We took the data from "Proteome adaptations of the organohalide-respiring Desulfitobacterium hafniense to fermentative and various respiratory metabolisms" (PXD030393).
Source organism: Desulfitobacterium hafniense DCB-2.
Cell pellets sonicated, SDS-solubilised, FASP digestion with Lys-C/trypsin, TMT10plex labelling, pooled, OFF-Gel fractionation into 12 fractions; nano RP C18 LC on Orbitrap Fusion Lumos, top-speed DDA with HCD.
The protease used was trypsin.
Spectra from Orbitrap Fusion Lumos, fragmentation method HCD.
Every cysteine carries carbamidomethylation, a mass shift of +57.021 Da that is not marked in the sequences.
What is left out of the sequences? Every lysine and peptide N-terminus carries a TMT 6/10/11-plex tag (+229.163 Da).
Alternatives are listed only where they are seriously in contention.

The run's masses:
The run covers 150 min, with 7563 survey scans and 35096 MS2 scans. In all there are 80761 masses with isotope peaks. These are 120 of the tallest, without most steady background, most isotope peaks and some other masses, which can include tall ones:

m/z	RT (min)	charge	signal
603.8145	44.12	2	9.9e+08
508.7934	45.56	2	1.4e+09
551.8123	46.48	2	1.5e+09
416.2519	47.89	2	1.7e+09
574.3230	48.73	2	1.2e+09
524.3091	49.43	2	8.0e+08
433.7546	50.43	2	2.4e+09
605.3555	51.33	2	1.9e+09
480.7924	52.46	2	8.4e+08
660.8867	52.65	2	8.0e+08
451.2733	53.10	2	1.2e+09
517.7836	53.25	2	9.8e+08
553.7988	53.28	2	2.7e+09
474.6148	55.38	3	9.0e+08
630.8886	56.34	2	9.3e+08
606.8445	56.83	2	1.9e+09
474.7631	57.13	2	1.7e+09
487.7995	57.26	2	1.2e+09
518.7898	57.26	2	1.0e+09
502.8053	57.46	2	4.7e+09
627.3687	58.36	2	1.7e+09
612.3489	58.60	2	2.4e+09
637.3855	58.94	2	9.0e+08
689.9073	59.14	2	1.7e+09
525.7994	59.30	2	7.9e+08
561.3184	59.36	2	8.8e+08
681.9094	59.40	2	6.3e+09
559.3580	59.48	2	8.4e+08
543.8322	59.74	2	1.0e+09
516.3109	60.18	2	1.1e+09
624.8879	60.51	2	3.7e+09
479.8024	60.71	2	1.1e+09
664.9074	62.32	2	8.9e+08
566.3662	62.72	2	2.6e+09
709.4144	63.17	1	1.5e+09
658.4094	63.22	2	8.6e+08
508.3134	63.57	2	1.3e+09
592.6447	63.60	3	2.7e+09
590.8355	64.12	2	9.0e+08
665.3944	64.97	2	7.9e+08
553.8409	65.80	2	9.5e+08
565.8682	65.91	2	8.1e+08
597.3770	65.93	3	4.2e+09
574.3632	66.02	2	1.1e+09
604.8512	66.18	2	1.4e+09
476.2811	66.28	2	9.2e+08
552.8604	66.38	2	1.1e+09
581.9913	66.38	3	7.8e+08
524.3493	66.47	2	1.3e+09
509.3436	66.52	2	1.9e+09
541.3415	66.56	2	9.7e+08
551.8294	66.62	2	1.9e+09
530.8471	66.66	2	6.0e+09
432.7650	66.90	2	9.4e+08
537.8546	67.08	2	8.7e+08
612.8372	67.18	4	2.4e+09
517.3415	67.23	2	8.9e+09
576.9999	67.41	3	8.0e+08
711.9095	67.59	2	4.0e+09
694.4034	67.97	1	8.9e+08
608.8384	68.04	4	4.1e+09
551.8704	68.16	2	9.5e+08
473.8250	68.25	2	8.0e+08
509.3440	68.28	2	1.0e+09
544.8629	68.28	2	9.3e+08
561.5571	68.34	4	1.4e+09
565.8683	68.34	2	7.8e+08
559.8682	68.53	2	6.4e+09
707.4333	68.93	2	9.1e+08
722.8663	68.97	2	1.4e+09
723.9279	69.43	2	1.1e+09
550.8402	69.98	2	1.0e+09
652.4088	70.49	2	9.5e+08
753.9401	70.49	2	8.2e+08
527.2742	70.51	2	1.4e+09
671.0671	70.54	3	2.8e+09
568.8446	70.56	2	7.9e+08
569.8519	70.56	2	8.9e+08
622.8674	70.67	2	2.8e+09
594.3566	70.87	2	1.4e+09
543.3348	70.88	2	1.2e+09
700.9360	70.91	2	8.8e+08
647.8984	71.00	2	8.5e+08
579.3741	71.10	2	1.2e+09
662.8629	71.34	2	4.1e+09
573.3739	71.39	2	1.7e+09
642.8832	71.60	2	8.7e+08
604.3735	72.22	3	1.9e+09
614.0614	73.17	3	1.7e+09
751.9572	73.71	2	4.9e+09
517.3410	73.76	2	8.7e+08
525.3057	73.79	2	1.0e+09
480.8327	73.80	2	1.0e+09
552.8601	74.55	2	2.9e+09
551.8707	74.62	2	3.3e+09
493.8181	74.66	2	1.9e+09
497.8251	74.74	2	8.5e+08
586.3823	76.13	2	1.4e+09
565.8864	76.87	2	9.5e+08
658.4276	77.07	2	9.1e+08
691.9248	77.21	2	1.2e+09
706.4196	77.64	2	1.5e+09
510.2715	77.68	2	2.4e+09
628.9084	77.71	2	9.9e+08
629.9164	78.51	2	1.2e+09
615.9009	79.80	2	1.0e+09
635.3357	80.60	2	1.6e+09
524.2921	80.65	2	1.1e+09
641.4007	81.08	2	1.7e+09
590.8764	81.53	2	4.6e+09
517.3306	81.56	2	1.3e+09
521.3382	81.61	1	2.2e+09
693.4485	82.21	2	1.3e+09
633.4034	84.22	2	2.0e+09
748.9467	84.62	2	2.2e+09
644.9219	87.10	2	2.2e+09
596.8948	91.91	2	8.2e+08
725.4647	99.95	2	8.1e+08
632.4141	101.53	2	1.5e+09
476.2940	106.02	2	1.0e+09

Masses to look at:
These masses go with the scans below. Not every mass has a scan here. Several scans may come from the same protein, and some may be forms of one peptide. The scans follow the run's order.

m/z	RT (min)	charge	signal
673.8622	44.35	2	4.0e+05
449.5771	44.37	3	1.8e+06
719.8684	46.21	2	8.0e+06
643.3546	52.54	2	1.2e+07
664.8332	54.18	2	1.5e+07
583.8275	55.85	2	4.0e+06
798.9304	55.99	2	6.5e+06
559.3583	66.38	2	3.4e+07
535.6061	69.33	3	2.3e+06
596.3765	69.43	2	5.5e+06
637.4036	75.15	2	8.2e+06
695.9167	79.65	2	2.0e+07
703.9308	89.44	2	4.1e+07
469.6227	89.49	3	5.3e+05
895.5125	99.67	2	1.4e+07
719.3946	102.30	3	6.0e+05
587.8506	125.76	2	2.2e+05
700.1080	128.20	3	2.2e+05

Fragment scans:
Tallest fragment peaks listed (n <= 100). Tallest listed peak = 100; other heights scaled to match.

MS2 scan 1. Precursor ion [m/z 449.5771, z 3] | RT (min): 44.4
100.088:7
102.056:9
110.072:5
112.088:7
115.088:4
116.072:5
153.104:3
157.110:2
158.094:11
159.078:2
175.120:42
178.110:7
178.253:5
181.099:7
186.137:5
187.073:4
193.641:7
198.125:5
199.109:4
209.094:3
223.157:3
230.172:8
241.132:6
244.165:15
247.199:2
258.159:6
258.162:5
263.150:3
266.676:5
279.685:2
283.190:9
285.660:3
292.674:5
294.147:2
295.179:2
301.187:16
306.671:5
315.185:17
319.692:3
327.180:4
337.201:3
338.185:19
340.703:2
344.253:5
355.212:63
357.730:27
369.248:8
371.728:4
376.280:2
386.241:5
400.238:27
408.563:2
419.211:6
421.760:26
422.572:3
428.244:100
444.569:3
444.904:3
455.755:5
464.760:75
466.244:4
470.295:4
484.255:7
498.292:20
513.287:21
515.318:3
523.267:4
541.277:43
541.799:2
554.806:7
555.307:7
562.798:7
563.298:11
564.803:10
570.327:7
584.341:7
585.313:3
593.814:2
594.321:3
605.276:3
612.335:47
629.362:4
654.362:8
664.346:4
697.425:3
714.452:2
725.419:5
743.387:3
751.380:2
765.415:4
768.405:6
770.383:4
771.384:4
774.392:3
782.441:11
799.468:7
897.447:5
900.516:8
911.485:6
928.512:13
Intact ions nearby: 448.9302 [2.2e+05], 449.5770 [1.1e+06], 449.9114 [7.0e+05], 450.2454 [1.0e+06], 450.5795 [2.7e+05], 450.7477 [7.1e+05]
Matched peaks: 428.244 [prec-CH4SO 3+], 464.760 [b6 2+], 355.212 [y3-CH4SO], 612.335 [b3-NH3], 541.277 [y5-CH4SO], 175.120 [y1], 400.238 [b5 2+], 513.287 [b7 2+], 498.292 [b2-NH3], 315.185 [b3 2+], 928.512 [b6], 158.094 [y1-NH3], 782.441 [b5-NH3], 102.056 [imm(E)], 900.516 [a6], 230.172 [tag ion], 654.362 [y6-CH4SO], 193.641 [b1 2+], 484.255 [y4-CH4SO], 799.468 [b5], 112.088 [imm(R-NH3)], 911.485 [b6-NH3], 768.405 [y7-CH4SO], 258.159 [y2-CH4SO], 419.211 [y3], 258.162 [b2 2+], 455.755 [b6-H2O 2+], 725.419 [b4-NH3], 897.447 [y8-CH4SO], 306.671 [b3-NH3 2+], 371.728 [b4 2+], 629.362 [b3], 605.276 [y5], 515.318 [b2], 157.110 [y1-H2O]
What it could be:
1. RENLGEPM[Oxidation]R, secure

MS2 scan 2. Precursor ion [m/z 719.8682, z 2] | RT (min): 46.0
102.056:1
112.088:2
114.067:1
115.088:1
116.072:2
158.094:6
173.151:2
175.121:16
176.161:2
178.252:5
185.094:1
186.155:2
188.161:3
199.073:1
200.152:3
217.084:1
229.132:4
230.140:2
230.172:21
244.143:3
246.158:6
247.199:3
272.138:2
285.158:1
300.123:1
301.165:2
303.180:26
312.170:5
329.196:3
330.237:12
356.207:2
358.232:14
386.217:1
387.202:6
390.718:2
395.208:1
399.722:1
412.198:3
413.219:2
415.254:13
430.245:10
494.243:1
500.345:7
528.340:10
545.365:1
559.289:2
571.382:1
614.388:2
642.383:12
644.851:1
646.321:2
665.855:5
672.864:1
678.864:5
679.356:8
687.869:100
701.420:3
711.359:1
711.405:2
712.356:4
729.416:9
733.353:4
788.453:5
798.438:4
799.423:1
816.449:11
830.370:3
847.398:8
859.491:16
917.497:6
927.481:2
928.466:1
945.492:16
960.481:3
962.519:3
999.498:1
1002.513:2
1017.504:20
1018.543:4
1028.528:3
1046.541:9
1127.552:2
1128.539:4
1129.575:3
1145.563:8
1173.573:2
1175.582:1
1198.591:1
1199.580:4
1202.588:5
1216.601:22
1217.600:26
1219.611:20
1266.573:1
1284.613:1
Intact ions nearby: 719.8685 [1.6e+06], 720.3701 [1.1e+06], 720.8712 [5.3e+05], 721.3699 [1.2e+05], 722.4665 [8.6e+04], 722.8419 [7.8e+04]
Matched peaks: 687.869 [prec-CH4SO 2+], 230.172 [tag ion], 1017.504 [y10-CH4SO], 945.492 [b7], 175.121 [y1], 358.232 [b1], 415.254 [b2], 642.383 [b4], 330.237 [a1], 816.449 [b6], 528.340 [b3], 430.245 [y4-CH4SO], 729.416 [b5], 1046.541 [b8], 847.398 [y8-CH4SO], 500.345 [a3], 246.158 [y2], 917.497 [a7], 158.094 [y1-NH3], 788.453 [a6], 229.132 [y2-NH3], 798.438 [b6-H2O], 1018.543 [a8], 733.353 [y7-CH4SO], 960.481 [y9-CH4SO], 701.420 [a5], 1028.528 [b8-H2O], 1129.575 [b9-CH4SO], 329.196 [y3-CH4SO], 646.321 [y6-CH4SO], 559.289 [y5-CH4SO], 614.388 [a4], 711.405 [b5-H2O], 112.088 [imm(R-NH3)], 927.481 [b7-H2O], 928.466 [b7-NH3], 102.056 [imm(E)], 799.423 [b6-NH3], 494.243 [y4], 711.359 [prec-NH3 2+], 285.158 [int. GIN]
What it could be:
1. QGINSSETM[Oxidation]AR, secure

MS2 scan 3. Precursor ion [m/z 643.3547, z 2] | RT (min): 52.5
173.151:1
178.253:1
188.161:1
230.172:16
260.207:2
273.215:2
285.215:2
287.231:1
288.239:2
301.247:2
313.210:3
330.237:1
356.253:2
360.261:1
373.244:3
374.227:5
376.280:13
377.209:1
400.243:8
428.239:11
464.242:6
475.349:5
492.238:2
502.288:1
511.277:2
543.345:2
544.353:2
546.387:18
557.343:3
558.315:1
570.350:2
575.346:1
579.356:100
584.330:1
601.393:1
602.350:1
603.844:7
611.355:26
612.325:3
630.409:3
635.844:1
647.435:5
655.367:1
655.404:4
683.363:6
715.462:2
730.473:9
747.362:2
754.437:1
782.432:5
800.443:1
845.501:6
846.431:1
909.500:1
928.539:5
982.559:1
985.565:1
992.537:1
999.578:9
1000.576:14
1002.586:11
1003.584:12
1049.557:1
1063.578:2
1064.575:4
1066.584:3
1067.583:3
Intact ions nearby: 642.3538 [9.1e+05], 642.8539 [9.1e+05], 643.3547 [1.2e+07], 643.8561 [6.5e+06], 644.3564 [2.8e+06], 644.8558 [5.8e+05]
Matched peaks: 611.355 [prec-CH4SO 2+], 546.387 [y3], 230.172 [tag ion], 376.280 [y1], 428.239 [b2-CH4SO], 730.473 [y5-CH4SO], 845.501 [y6-CH4SO], 464.242 [a2], 475.349 [y2], 647.435 [y4], 630.409 [y4-NH3], 747.362 [b5-CH4SO], 492.238 [b2], 846.431 [b6-CH4SO], 909.500 [y6], 377.209 [b1]
What it could be:
1. M[Oxidation]DM[Oxidation]TAVK, probable

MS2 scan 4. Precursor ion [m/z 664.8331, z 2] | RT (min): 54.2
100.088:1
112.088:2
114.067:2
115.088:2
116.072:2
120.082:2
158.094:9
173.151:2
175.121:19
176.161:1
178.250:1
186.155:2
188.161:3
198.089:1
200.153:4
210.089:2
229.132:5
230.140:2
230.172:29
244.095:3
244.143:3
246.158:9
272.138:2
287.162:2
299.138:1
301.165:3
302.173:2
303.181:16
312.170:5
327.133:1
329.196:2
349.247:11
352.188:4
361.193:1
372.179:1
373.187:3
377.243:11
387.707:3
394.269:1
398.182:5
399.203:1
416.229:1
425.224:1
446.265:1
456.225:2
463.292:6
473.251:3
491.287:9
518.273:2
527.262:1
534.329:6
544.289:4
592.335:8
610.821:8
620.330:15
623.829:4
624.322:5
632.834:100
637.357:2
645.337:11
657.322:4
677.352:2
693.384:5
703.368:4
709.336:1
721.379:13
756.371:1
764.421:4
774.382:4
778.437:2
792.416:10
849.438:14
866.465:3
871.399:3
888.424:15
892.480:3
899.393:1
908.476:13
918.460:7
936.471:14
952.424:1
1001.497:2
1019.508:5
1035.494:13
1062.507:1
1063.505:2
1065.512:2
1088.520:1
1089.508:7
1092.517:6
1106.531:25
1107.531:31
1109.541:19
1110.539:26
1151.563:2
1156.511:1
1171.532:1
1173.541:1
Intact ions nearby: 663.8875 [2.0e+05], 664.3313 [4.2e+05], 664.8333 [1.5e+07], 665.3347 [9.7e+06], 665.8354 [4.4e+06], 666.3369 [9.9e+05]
Matched peaks: 632.834 [prec-CH4SO 2+], 230.172 [tag ion], 175.121 [y1], 888.424 [y9-CH4SO], 620.330 [b3], 849.438 [b6], 936.471 [b7], 721.379 [b4], 908.476 [a7], 349.247 [a1], 645.337 [y7-CH4SO], 377.243 [b1], 792.416 [b5], 491.287 [b2], 246.158 [y2], 158.094 [y1-NH3], 592.335 [a3], 918.460 [b7-H2O], 463.292 [a2], 1019.508 [b8-CH4SO], 229.132 [y2-NH3], 693.384 [a4], 544.289 [y6-CH4SO], 774.382 [y8-CH4SO], 764.421 [a5], 703.368 [b4-H2O], 473.251 [y5-CH4SO], 112.088 [imm(R-NH3)], 329.196 [y3-CH4SO], 120.082 [imm(F)], 952.424 [y9], 416.229 [y4-CH4SO], 709.336 [y7]
What it could be:
1. FNETAGSM[Oxidation]AR, secure

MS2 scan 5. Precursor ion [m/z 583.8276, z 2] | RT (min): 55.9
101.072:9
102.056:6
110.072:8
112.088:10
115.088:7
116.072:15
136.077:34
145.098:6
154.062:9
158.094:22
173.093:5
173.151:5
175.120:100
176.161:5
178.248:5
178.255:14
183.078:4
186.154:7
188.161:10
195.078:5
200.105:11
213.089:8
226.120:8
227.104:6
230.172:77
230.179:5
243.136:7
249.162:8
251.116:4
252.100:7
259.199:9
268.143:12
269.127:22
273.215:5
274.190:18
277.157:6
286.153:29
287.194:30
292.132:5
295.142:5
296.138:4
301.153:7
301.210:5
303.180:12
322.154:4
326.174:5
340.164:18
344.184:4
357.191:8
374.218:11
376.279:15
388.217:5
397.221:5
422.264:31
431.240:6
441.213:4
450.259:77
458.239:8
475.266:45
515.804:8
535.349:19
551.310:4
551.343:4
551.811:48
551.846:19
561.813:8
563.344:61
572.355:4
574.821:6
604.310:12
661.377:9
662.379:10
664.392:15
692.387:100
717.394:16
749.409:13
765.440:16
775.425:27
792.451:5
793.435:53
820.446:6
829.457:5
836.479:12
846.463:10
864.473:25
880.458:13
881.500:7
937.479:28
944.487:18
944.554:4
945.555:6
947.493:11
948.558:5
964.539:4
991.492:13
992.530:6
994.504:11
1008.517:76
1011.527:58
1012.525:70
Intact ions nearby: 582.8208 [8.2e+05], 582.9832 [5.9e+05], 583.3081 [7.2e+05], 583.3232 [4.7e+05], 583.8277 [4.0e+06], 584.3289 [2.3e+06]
Matched peaks: 692.387 [b4], 175.120 [y1], 230.172 [tag ion], 450.259 [b2], 563.344 [b3], 793.435 [b5], 475.266 [y4], 136.077 [imm(Y)], 422.264 [a2], 287.194 [b1], 286.153 [y2-NH3], 775.425 [b5-H2O], 864.473 [b6], 158.094 [y1-NH3], 535.349 [a3], 765.440 [a5], 717.394 [y6], 664.392 [a4], 880.458 [y7], 836.479 [a6], 604.310 [y5], 303.180 [y2], 374.218 [y3], 200.105 [int. AQ], 112.088 [imm(R-NH3)], 846.463 [b6-H2O], 259.199 [a1], 101.072 [imm(Q)], 458.239 [y4-NH3], 249.162 [int. YI-CO], 357.191 [y3-NH3], 301.153 [int. TAQ], 243.136 [int. IE], 102.056 [imm(E)], 574.821 [prec-H2O 2+], 992.530 [b7], 145.098 [int. TA-CO], 277.157 [int. YI], 173.093 [int. TA], 326.174 [int. IET-H2O], 964.539 [a7], 344.184 [int. IET]
What it could be:
1. GYIETAQR, secure

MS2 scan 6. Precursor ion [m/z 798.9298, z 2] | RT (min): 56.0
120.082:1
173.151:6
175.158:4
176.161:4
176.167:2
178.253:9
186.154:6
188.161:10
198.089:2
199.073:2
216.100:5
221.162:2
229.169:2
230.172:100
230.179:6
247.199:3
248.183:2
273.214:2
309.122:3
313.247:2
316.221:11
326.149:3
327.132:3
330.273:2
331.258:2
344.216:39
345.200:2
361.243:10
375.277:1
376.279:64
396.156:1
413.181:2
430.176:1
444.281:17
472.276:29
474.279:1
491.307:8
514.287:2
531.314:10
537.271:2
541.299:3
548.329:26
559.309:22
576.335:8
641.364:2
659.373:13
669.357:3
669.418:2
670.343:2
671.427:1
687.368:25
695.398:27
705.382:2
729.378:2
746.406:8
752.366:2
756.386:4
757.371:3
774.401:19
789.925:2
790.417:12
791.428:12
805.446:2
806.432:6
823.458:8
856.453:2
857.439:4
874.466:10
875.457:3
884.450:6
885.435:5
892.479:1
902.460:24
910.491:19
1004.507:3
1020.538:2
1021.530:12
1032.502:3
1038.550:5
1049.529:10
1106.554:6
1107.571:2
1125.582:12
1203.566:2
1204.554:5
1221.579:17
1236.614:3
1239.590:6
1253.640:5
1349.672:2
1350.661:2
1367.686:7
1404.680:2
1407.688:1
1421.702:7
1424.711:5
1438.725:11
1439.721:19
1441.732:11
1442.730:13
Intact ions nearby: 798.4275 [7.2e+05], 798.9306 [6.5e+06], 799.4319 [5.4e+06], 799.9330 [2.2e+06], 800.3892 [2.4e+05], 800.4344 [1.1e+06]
Matched peaks: 230.172 [tag ion], 376.279 [y1], 344.216 [b1], 472.276 [b2], 695.398 [y4], 548.329 [y3], 687.368 [b4], 902.460 [b6], 559.309 [b3], 910.491 [y6], 774.401 [b5], 444.281 [a2], 1221.579 [b9], 659.373 [a4], 1021.530 [y7-NH3], 790.417 [prec-NH3 2+], 1125.582 [y8], 316.221 [a1], 874.466 [a6], 531.314 [a3], 1049.529 [b7], 491.307 [y2], 823.458 [y5], 746.406 [a5], 884.450 [b6-H2O], 806.432 [y5-NH3], 1106.554 [b8], 1038.550 [y7], 216.100 [int. QS], 1204.554 [b9-NH3], 885.435 [b6-NH3], 1253.640 [y9], 756.386 [b5-H2O], 1236.614 [y9-NH3], 541.299 [b3-H2O], 1032.502 [b7-NH3], 669.357 [b4-H2O], 757.371 [b5-NH3], 789.925 [prec-H2O 2+], 1203.566 [b9-H2O], 1020.538 [y7-H2O], 670.343 [b4-NH3], 805.446 [y5-H2O], 1107.571 [y8-H2O], 198.089 [int. QS-H2O], 892.479 [y6-H2O], 120.082 [imm(F)], 474.279 [y2-NH3]
What it could be:
1. NQSQSQFGDK, secure

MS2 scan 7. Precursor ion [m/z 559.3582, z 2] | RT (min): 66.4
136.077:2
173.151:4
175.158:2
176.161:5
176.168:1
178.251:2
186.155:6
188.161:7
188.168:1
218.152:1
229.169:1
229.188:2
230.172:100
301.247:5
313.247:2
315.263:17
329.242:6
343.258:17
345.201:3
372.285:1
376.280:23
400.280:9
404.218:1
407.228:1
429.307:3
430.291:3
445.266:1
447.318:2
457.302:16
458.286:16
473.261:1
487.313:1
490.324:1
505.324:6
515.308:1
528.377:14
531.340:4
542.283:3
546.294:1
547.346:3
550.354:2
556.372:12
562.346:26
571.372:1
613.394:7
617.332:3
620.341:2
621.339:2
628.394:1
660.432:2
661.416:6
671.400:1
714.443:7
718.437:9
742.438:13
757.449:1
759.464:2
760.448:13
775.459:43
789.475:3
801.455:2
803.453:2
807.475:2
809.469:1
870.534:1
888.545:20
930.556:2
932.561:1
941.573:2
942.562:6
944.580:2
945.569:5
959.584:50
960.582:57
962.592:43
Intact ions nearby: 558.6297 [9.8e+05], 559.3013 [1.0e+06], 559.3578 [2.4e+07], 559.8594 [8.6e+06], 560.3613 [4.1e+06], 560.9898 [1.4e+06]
Matched peaks: 230.172 [tag ion], 775.459 [y6], 562.346 [y3], 376.280 [y1], 315.263 [a1], 343.258 [b1], 457.302 [b3], 528.377 [a4], 742.438 [b6], 556.372 [b4], 718.437 [y5], 400.280 [b2], 613.394 [b5], 714.443 [a6], 661.416 [y4], 505.324 [y2], 429.307 [a3], 550.354 [prec-H2O 2+], 757.449 [y6-H2O], 487.313 [y2-H2O], 372.285 [a2]
What it could be:
1. LGGVGEK, secure

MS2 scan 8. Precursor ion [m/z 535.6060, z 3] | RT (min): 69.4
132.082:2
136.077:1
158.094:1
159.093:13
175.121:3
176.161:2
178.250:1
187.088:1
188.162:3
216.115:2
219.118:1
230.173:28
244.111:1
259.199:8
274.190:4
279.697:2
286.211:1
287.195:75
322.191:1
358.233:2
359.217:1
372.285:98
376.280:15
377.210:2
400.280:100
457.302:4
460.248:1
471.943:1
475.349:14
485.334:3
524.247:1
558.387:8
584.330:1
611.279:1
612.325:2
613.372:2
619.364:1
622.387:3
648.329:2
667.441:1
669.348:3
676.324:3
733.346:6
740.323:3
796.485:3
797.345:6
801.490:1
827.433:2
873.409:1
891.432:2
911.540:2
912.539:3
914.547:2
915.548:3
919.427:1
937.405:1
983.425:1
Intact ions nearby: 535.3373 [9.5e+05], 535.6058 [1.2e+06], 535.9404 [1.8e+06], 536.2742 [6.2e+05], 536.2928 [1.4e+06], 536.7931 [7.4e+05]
Matched peaks: 230.173 [tag ion], 376.280 [y1], 475.349 [y2], 159.093 [imm(W)], 558.387 [y3-CH4SO], 797.345 [b5], 622.387 [y3], 740.323 [b4], 611.279 [b3], 524.247 [b2], 983.425 [b6], 801.490 [y5-CH4SO]
What it could be:
1. M[Dioxidation]MSEGWM[Oxidation]VK, outside chance
2. MM[Dioxidation]SEGWM[Oxidation]VK, outside chance
Same sequence; the site is what is uncertain.

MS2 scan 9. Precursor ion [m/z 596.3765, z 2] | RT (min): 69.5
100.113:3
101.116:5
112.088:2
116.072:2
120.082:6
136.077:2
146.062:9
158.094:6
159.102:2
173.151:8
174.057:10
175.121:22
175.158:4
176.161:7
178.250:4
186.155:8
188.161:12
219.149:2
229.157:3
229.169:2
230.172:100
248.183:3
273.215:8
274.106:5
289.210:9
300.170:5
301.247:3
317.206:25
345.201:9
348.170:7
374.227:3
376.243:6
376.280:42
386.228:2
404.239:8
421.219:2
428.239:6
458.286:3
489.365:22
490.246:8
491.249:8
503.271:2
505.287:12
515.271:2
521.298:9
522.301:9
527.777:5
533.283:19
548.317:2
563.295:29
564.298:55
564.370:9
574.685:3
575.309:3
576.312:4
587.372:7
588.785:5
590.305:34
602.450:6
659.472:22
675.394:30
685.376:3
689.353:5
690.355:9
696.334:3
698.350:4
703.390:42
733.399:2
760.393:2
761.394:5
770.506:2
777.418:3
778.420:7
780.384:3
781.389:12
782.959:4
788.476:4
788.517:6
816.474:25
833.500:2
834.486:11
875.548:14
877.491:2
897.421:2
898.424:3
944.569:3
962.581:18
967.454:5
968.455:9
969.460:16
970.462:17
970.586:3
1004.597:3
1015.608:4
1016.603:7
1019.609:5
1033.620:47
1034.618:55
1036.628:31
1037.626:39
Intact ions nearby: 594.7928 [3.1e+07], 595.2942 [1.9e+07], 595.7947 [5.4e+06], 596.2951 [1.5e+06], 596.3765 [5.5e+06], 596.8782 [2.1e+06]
Matched peaks: 230.172 [tag ion], 376.280 [y1], 703.390 [b5], 590.305 [b4], 675.394 [a5], 816.474 [b6], 317.206 [b1], 489.365 [y2], 875.548 [y6], 289.210 [a1], 404.239 [b2], 587.372 [prec-H2O 2+], 376.243 [a2], 602.450 [y3], 788.517 [y5], 274.106 [int. SDA], 788.476 [a6], 685.376 [b5-H2O], 770.506 [y5-H2O], 386.228 [b2-H2O]
What it could be:
1. SSDAILK, outside chance

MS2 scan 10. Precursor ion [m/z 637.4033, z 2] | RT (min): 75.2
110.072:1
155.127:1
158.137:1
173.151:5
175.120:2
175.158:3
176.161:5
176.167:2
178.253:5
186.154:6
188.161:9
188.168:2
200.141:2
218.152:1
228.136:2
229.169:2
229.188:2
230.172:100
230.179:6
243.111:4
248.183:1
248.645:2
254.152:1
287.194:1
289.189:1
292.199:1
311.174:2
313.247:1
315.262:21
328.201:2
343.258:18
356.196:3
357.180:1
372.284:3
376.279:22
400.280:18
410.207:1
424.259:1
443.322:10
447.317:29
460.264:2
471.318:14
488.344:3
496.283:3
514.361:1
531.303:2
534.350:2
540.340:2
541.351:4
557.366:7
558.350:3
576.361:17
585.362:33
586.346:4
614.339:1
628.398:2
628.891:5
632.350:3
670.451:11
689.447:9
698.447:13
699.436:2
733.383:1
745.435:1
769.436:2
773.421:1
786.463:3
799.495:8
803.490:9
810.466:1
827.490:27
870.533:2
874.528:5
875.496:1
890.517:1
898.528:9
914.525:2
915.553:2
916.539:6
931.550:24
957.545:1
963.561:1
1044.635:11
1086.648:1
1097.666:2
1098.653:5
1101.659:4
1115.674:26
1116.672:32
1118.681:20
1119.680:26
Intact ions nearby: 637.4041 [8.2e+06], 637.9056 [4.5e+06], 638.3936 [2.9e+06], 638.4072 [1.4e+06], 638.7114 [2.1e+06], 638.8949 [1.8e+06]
Matched peaks: 230.172 [tag ion], 585.362 [b4], 447.317 [y2], 827.490 [b6], 931.550 [y7], 376.279 [y1], 315.262 [a1], 343.258 [b1], 400.280 [b2], 576.361 [y3], 471.318 [b3], 698.447 [b5], 670.451 [a5], 443.322 [a3], 689.447 [y4], 803.490 [y5], 898.528 [b7], 799.495 [a6], 557.366 [a4], 874.528 [y6], 628.891 [prec-NH3 2+], 243.111 [int. GAN], 372.284 [a2], 558.350 [y3-H2O], 786.463 [y5-NH3], 356.196 [int. GANL], 200.141 [int. NL-CO], 228.136 [int. NL], 870.533 [a7], 914.525 [y7-NH3], 628.398 [prec-H2O 2+], 357.180 [int. NLE], 810.466 [b6-NH3]
What it could be:
1. LGANLEAK, secure

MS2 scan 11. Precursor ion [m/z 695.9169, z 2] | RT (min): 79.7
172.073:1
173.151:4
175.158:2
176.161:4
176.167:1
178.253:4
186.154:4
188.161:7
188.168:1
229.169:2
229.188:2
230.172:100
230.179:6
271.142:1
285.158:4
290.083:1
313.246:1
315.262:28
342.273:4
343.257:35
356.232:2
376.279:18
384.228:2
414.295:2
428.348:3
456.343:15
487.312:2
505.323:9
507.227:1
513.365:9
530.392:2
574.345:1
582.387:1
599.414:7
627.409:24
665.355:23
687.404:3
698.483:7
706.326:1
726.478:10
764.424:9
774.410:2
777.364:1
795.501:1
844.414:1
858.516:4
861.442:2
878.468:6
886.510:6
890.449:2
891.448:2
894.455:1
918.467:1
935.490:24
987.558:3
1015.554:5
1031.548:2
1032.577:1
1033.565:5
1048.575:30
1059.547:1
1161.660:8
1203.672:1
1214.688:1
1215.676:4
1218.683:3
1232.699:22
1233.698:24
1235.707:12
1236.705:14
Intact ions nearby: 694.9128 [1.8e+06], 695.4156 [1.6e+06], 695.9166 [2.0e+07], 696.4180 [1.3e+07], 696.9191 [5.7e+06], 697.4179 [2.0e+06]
Matched peaks: 230.172 [tag ion], 343.257 [b1], 1048.575 [y7], 315.262 [a1], 935.490 [y6], 627.409 [b4], 665.355 [y3], 376.279 [y1], 456.343 [b2], 726.478 [b5], 764.424 [y4], 505.323 [y2], 513.365 [b3], 599.414 [a4], 698.483 [a5], 878.468 [y5], 886.510 [b6], 1015.554 [b7], 858.516 [a6], 285.158 [int. LGN], 687.404 [prec-NH3 2+], 428.348 [a2], 987.558 [a7], 861.442 [y5-NH3], 1031.548 [y7-NH3], 384.228 [int. LGNV], 487.312 [y2-H2O], 172.073 [int. GN], 290.083 [int. CE], 918.467 [y6-NH3], 271.142 [int. GNV]
What it could be:
1. ILGNVCEK, secure

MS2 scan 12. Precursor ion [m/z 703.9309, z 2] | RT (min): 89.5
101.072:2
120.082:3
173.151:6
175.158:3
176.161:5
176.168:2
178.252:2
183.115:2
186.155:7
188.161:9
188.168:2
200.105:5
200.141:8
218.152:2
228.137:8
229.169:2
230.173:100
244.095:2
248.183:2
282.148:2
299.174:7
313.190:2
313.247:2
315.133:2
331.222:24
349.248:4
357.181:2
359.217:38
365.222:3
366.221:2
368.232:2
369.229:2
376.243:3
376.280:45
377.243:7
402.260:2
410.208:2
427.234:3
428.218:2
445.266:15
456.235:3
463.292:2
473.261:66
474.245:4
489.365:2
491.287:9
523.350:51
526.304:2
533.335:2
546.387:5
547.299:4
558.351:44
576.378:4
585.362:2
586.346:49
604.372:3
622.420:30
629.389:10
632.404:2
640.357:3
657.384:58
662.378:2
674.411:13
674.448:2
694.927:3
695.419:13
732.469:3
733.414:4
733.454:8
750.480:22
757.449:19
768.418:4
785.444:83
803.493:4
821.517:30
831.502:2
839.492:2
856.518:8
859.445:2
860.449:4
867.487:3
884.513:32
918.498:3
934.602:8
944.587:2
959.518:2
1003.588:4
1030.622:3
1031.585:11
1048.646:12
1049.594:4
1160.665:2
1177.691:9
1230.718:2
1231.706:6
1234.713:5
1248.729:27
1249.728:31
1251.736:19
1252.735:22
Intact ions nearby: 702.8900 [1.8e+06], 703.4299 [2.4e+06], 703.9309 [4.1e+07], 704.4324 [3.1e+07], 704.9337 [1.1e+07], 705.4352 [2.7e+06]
Matched peaks: 230.173 [tag ion], 785.444 [b5], 473.261 [b2], 657.384 [b4], 523.350 [y2], 586.346 [b3], 376.280 [y1], 558.351 [a3], 359.217 [b1], 884.513 [b6], 622.420 [y3], 821.517 [y5], 331.222 [a1], 750.480 [y4], 757.449 [a5], 445.266 [a2], 695.419 [prec-NH3 2+], 1048.646 [y7], 1031.585 [b7], 629.389 [a4], 228.137 [int. NL], 934.602 [y6], 856.518 [a6], 733.454 [y4-NH3], 200.141 [int. NL-CO], 299.174 [int. NLA], 200.105 [int. AQ], 768.418 [b5-NH3], 1003.588 [a7], 732.469 [y4-H2O], 694.927 [prec-H2O 2+], 427.234 [int. NLAQ], 867.487 [b6-NH3], 456.235 [b2-NH3], 120.082 [imm(F)], 640.357 [b4-NH3], 313.190 [int. LAQ], 101.072 [imm(Q)]
What it could be:
1. ENLAQVFK, secure

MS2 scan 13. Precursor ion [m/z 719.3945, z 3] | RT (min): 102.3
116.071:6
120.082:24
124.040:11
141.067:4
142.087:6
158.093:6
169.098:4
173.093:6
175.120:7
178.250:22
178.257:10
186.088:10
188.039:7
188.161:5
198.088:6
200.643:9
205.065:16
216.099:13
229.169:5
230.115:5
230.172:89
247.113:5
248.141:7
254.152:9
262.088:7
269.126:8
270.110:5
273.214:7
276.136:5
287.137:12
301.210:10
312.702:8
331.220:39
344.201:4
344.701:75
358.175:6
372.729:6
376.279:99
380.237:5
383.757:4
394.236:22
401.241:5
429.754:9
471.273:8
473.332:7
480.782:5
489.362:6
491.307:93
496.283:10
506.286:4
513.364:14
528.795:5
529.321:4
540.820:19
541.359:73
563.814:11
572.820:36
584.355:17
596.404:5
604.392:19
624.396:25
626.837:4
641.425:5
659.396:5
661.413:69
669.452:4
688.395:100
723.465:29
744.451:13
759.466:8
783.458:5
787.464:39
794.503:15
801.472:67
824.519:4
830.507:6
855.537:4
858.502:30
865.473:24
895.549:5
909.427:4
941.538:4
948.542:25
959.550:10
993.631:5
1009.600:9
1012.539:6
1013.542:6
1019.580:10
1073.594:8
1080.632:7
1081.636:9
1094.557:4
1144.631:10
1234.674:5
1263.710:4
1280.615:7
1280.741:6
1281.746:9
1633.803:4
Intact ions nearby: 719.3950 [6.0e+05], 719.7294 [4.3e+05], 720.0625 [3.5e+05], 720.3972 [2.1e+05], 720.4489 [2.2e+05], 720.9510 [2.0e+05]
Matched peaks: 688.395 [b4], 376.279 [y1], 491.307 [y2], 230.172 [tag ion], 541.359 [b3], 661.413 [y4], 801.472 [y6-CH4SO], 331.220 [b1], 787.464 [b5], 858.502 [b6], 723.465 [b5-CH4SO], 948.542 [y7-CH4SO], 624.396 [b4-CH4SO], 120.082 [imm(F)], 865.473 [y6], 604.392 [y3], 205.065 [int. GM[Oxidation]], 794.503 [b6-CH4SO], 513.364 [a3], 216.099 [int. TN], 744.451 [y5-CH4SO], 287.137 [int. ATN], 1019.580 [y8-CH4SO], 1144.631 [b9], 186.088 [int. NA], 959.550 [b7], 1081.636 [b9-CH4SO isotope], 1009.600 [b8-CH4SO], 1073.594 [b8], 269.126 [int. ATN-H2O], 759.466 [a5], 1080.632 [b9-CH4SO], 262.088 [int. GM[Oxidation]G], 198.088 [int. TN-H2O], 1013.542 [y7 isotope], 1012.539 [y7], 158.093 [int. NA-CO], 358.175 [int. ATNA], 830.507 [a6], 173.093 [int. AT], 247.113 [int. M[Oxidation]V], 1234.674 [y10-CH4SO], 895.549 [b7-CH4SO], 276.136 [int. AFG], 941.538 [b7-H2O]
What it could be:
1. TPLM[Oxidation]VATNAFGM[Oxidation]GIDK, secure

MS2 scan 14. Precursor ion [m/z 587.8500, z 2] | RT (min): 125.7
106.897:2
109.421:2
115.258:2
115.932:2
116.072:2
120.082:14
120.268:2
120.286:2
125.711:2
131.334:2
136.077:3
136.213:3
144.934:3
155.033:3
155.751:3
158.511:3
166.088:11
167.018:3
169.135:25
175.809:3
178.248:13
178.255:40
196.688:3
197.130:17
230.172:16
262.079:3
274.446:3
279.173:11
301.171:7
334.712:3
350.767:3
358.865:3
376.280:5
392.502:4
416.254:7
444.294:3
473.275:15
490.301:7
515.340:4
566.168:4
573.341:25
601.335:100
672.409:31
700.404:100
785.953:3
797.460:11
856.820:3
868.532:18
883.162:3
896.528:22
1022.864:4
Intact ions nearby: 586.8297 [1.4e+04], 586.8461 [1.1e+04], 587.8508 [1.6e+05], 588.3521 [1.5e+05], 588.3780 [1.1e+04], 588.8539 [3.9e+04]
Matched peaks: 601.335 [b3], 700.404 [b4], 672.409 [a4], 169.135 [int. VP-CO], 573.341 [a3], 896.528 [b6], 868.532 [a6], 197.130 [int. VP], 230.172 [tag ion], 473.275 [b2], 120.082 [imm(F)], 797.460 [b5], 166.088 [y1], 279.173 [y2], 416.254 [b1]
What it could be:
1. WGQVPVLF, secure

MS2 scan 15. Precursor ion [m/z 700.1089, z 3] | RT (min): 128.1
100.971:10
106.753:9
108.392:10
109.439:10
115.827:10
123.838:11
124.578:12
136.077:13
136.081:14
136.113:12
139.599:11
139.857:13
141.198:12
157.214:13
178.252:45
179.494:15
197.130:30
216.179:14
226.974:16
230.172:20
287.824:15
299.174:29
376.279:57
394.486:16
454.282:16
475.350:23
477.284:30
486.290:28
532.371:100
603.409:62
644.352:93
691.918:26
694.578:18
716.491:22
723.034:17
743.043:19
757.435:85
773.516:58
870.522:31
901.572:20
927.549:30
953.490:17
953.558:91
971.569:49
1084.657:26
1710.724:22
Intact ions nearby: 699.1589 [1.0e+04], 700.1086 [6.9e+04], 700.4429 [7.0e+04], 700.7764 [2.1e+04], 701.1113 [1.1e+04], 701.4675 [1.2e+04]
Matched peaks: 532.371 [y3], 644.352 [b4], 953.558 [b7-H2O], 757.435 [b5], 603.409 [y4], 773.516 [y6], 376.279 [y1], 971.569 [b7], 870.522 [b6], 299.174 [int. LQG], 1084.657 [b8], 475.350 [y2], 716.491 [y5], 230.172 [tag ion], 901.572 [y7]
What it could be:
1. TSPEILTILQGLAGVK, secure

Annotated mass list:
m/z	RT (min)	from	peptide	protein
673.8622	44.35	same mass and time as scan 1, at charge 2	RENLGEPM[Oxidation]R	UDP-N-acetylglucosamine 2-epimerase (non-hydrolyzing) (B8FZ65)
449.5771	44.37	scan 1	RENLGEPM[Oxidation]R	UDP-N-acetylglucosamine 2-epimerase (non-hydrolyzing) (B8FZ65)
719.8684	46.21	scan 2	QGINSSETM[Oxidation]AR	DNA helicase RecQ (B8FYM8)
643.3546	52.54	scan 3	M[Oxidation]DM[Oxidation]TAVK	Flagellar protein FlaG protein (B8FTV5)
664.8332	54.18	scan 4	FNETAGSM[Oxidation]AR	endopeptidase La (B8G0I8)
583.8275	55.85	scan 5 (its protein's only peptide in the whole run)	GYIETAQR	Helix-turn-helix domain-containing protein (B8G1P7) (rests on one peptide)
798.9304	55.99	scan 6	NQSQSQFGDK	Flagellar protein FlaG protein (B8FTV5)
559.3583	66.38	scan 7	LGGVGEK	DNA helicase RecQ (B8FYM8)
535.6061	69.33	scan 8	M[Dioxidation]MSEGWM[Oxidation]VK (only a guess)	Exonuclease RNase T and DNA polymerase III (B8FYQ0), if the peptide is right
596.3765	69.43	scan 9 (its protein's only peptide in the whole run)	SSDAILK (only a guess)	Fumarate reductase/succinate dehydrogenase flavoprotein domain protein (B8G209), if the peptide is right (rests on one peptide)
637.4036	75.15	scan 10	LGANLEAK	endopeptidase La (B8G0I8)
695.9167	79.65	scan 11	ILGNVCEK	Exonuclease RNase T and DNA polymerase III (B8FYQ0)
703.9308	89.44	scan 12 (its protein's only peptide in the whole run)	ENLAQVFK	DegT/DnrJ/EryC1/StrS aminotransferase (B8FZM3) (rests on one peptide)
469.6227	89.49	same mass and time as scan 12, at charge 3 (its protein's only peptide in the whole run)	ENLAQVFK	DegT/DnrJ/EryC1/StrS aminotransferase (B8FZM3) (rests on one peptide)
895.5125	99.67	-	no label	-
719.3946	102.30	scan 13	TPLM[Oxidation]VATNAFGM[Oxidation]GIDK	DNA helicase RecQ (B8FYM8)
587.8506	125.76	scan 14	WGQVPVLF	menE
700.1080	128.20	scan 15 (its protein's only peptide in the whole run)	TSPEILTILQGLAGVK	Uncharacterized protein (B8FW31) (rests on one peptide)

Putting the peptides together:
- Scans 2, 7 and 13: 3 peptides of DNA helicase RecQ (Dhaf_2928, B8FYM8). These scans cover residues 280-295, 566-572 and 592-602 of its 728 residues.
- Scans 3 and 6: 2 peptides of Flagellar protein FlaG protein (Dhaf_4190, B8FTV5). These scans cover residues 1-7 and 46-55 of its 134 residues.
- Scans 4 and 10: 2 peptides of endopeptidase La (Dhaf_4930, B8G0I8). These scans cover residues 411-418 and 517-526 of its 652 residues.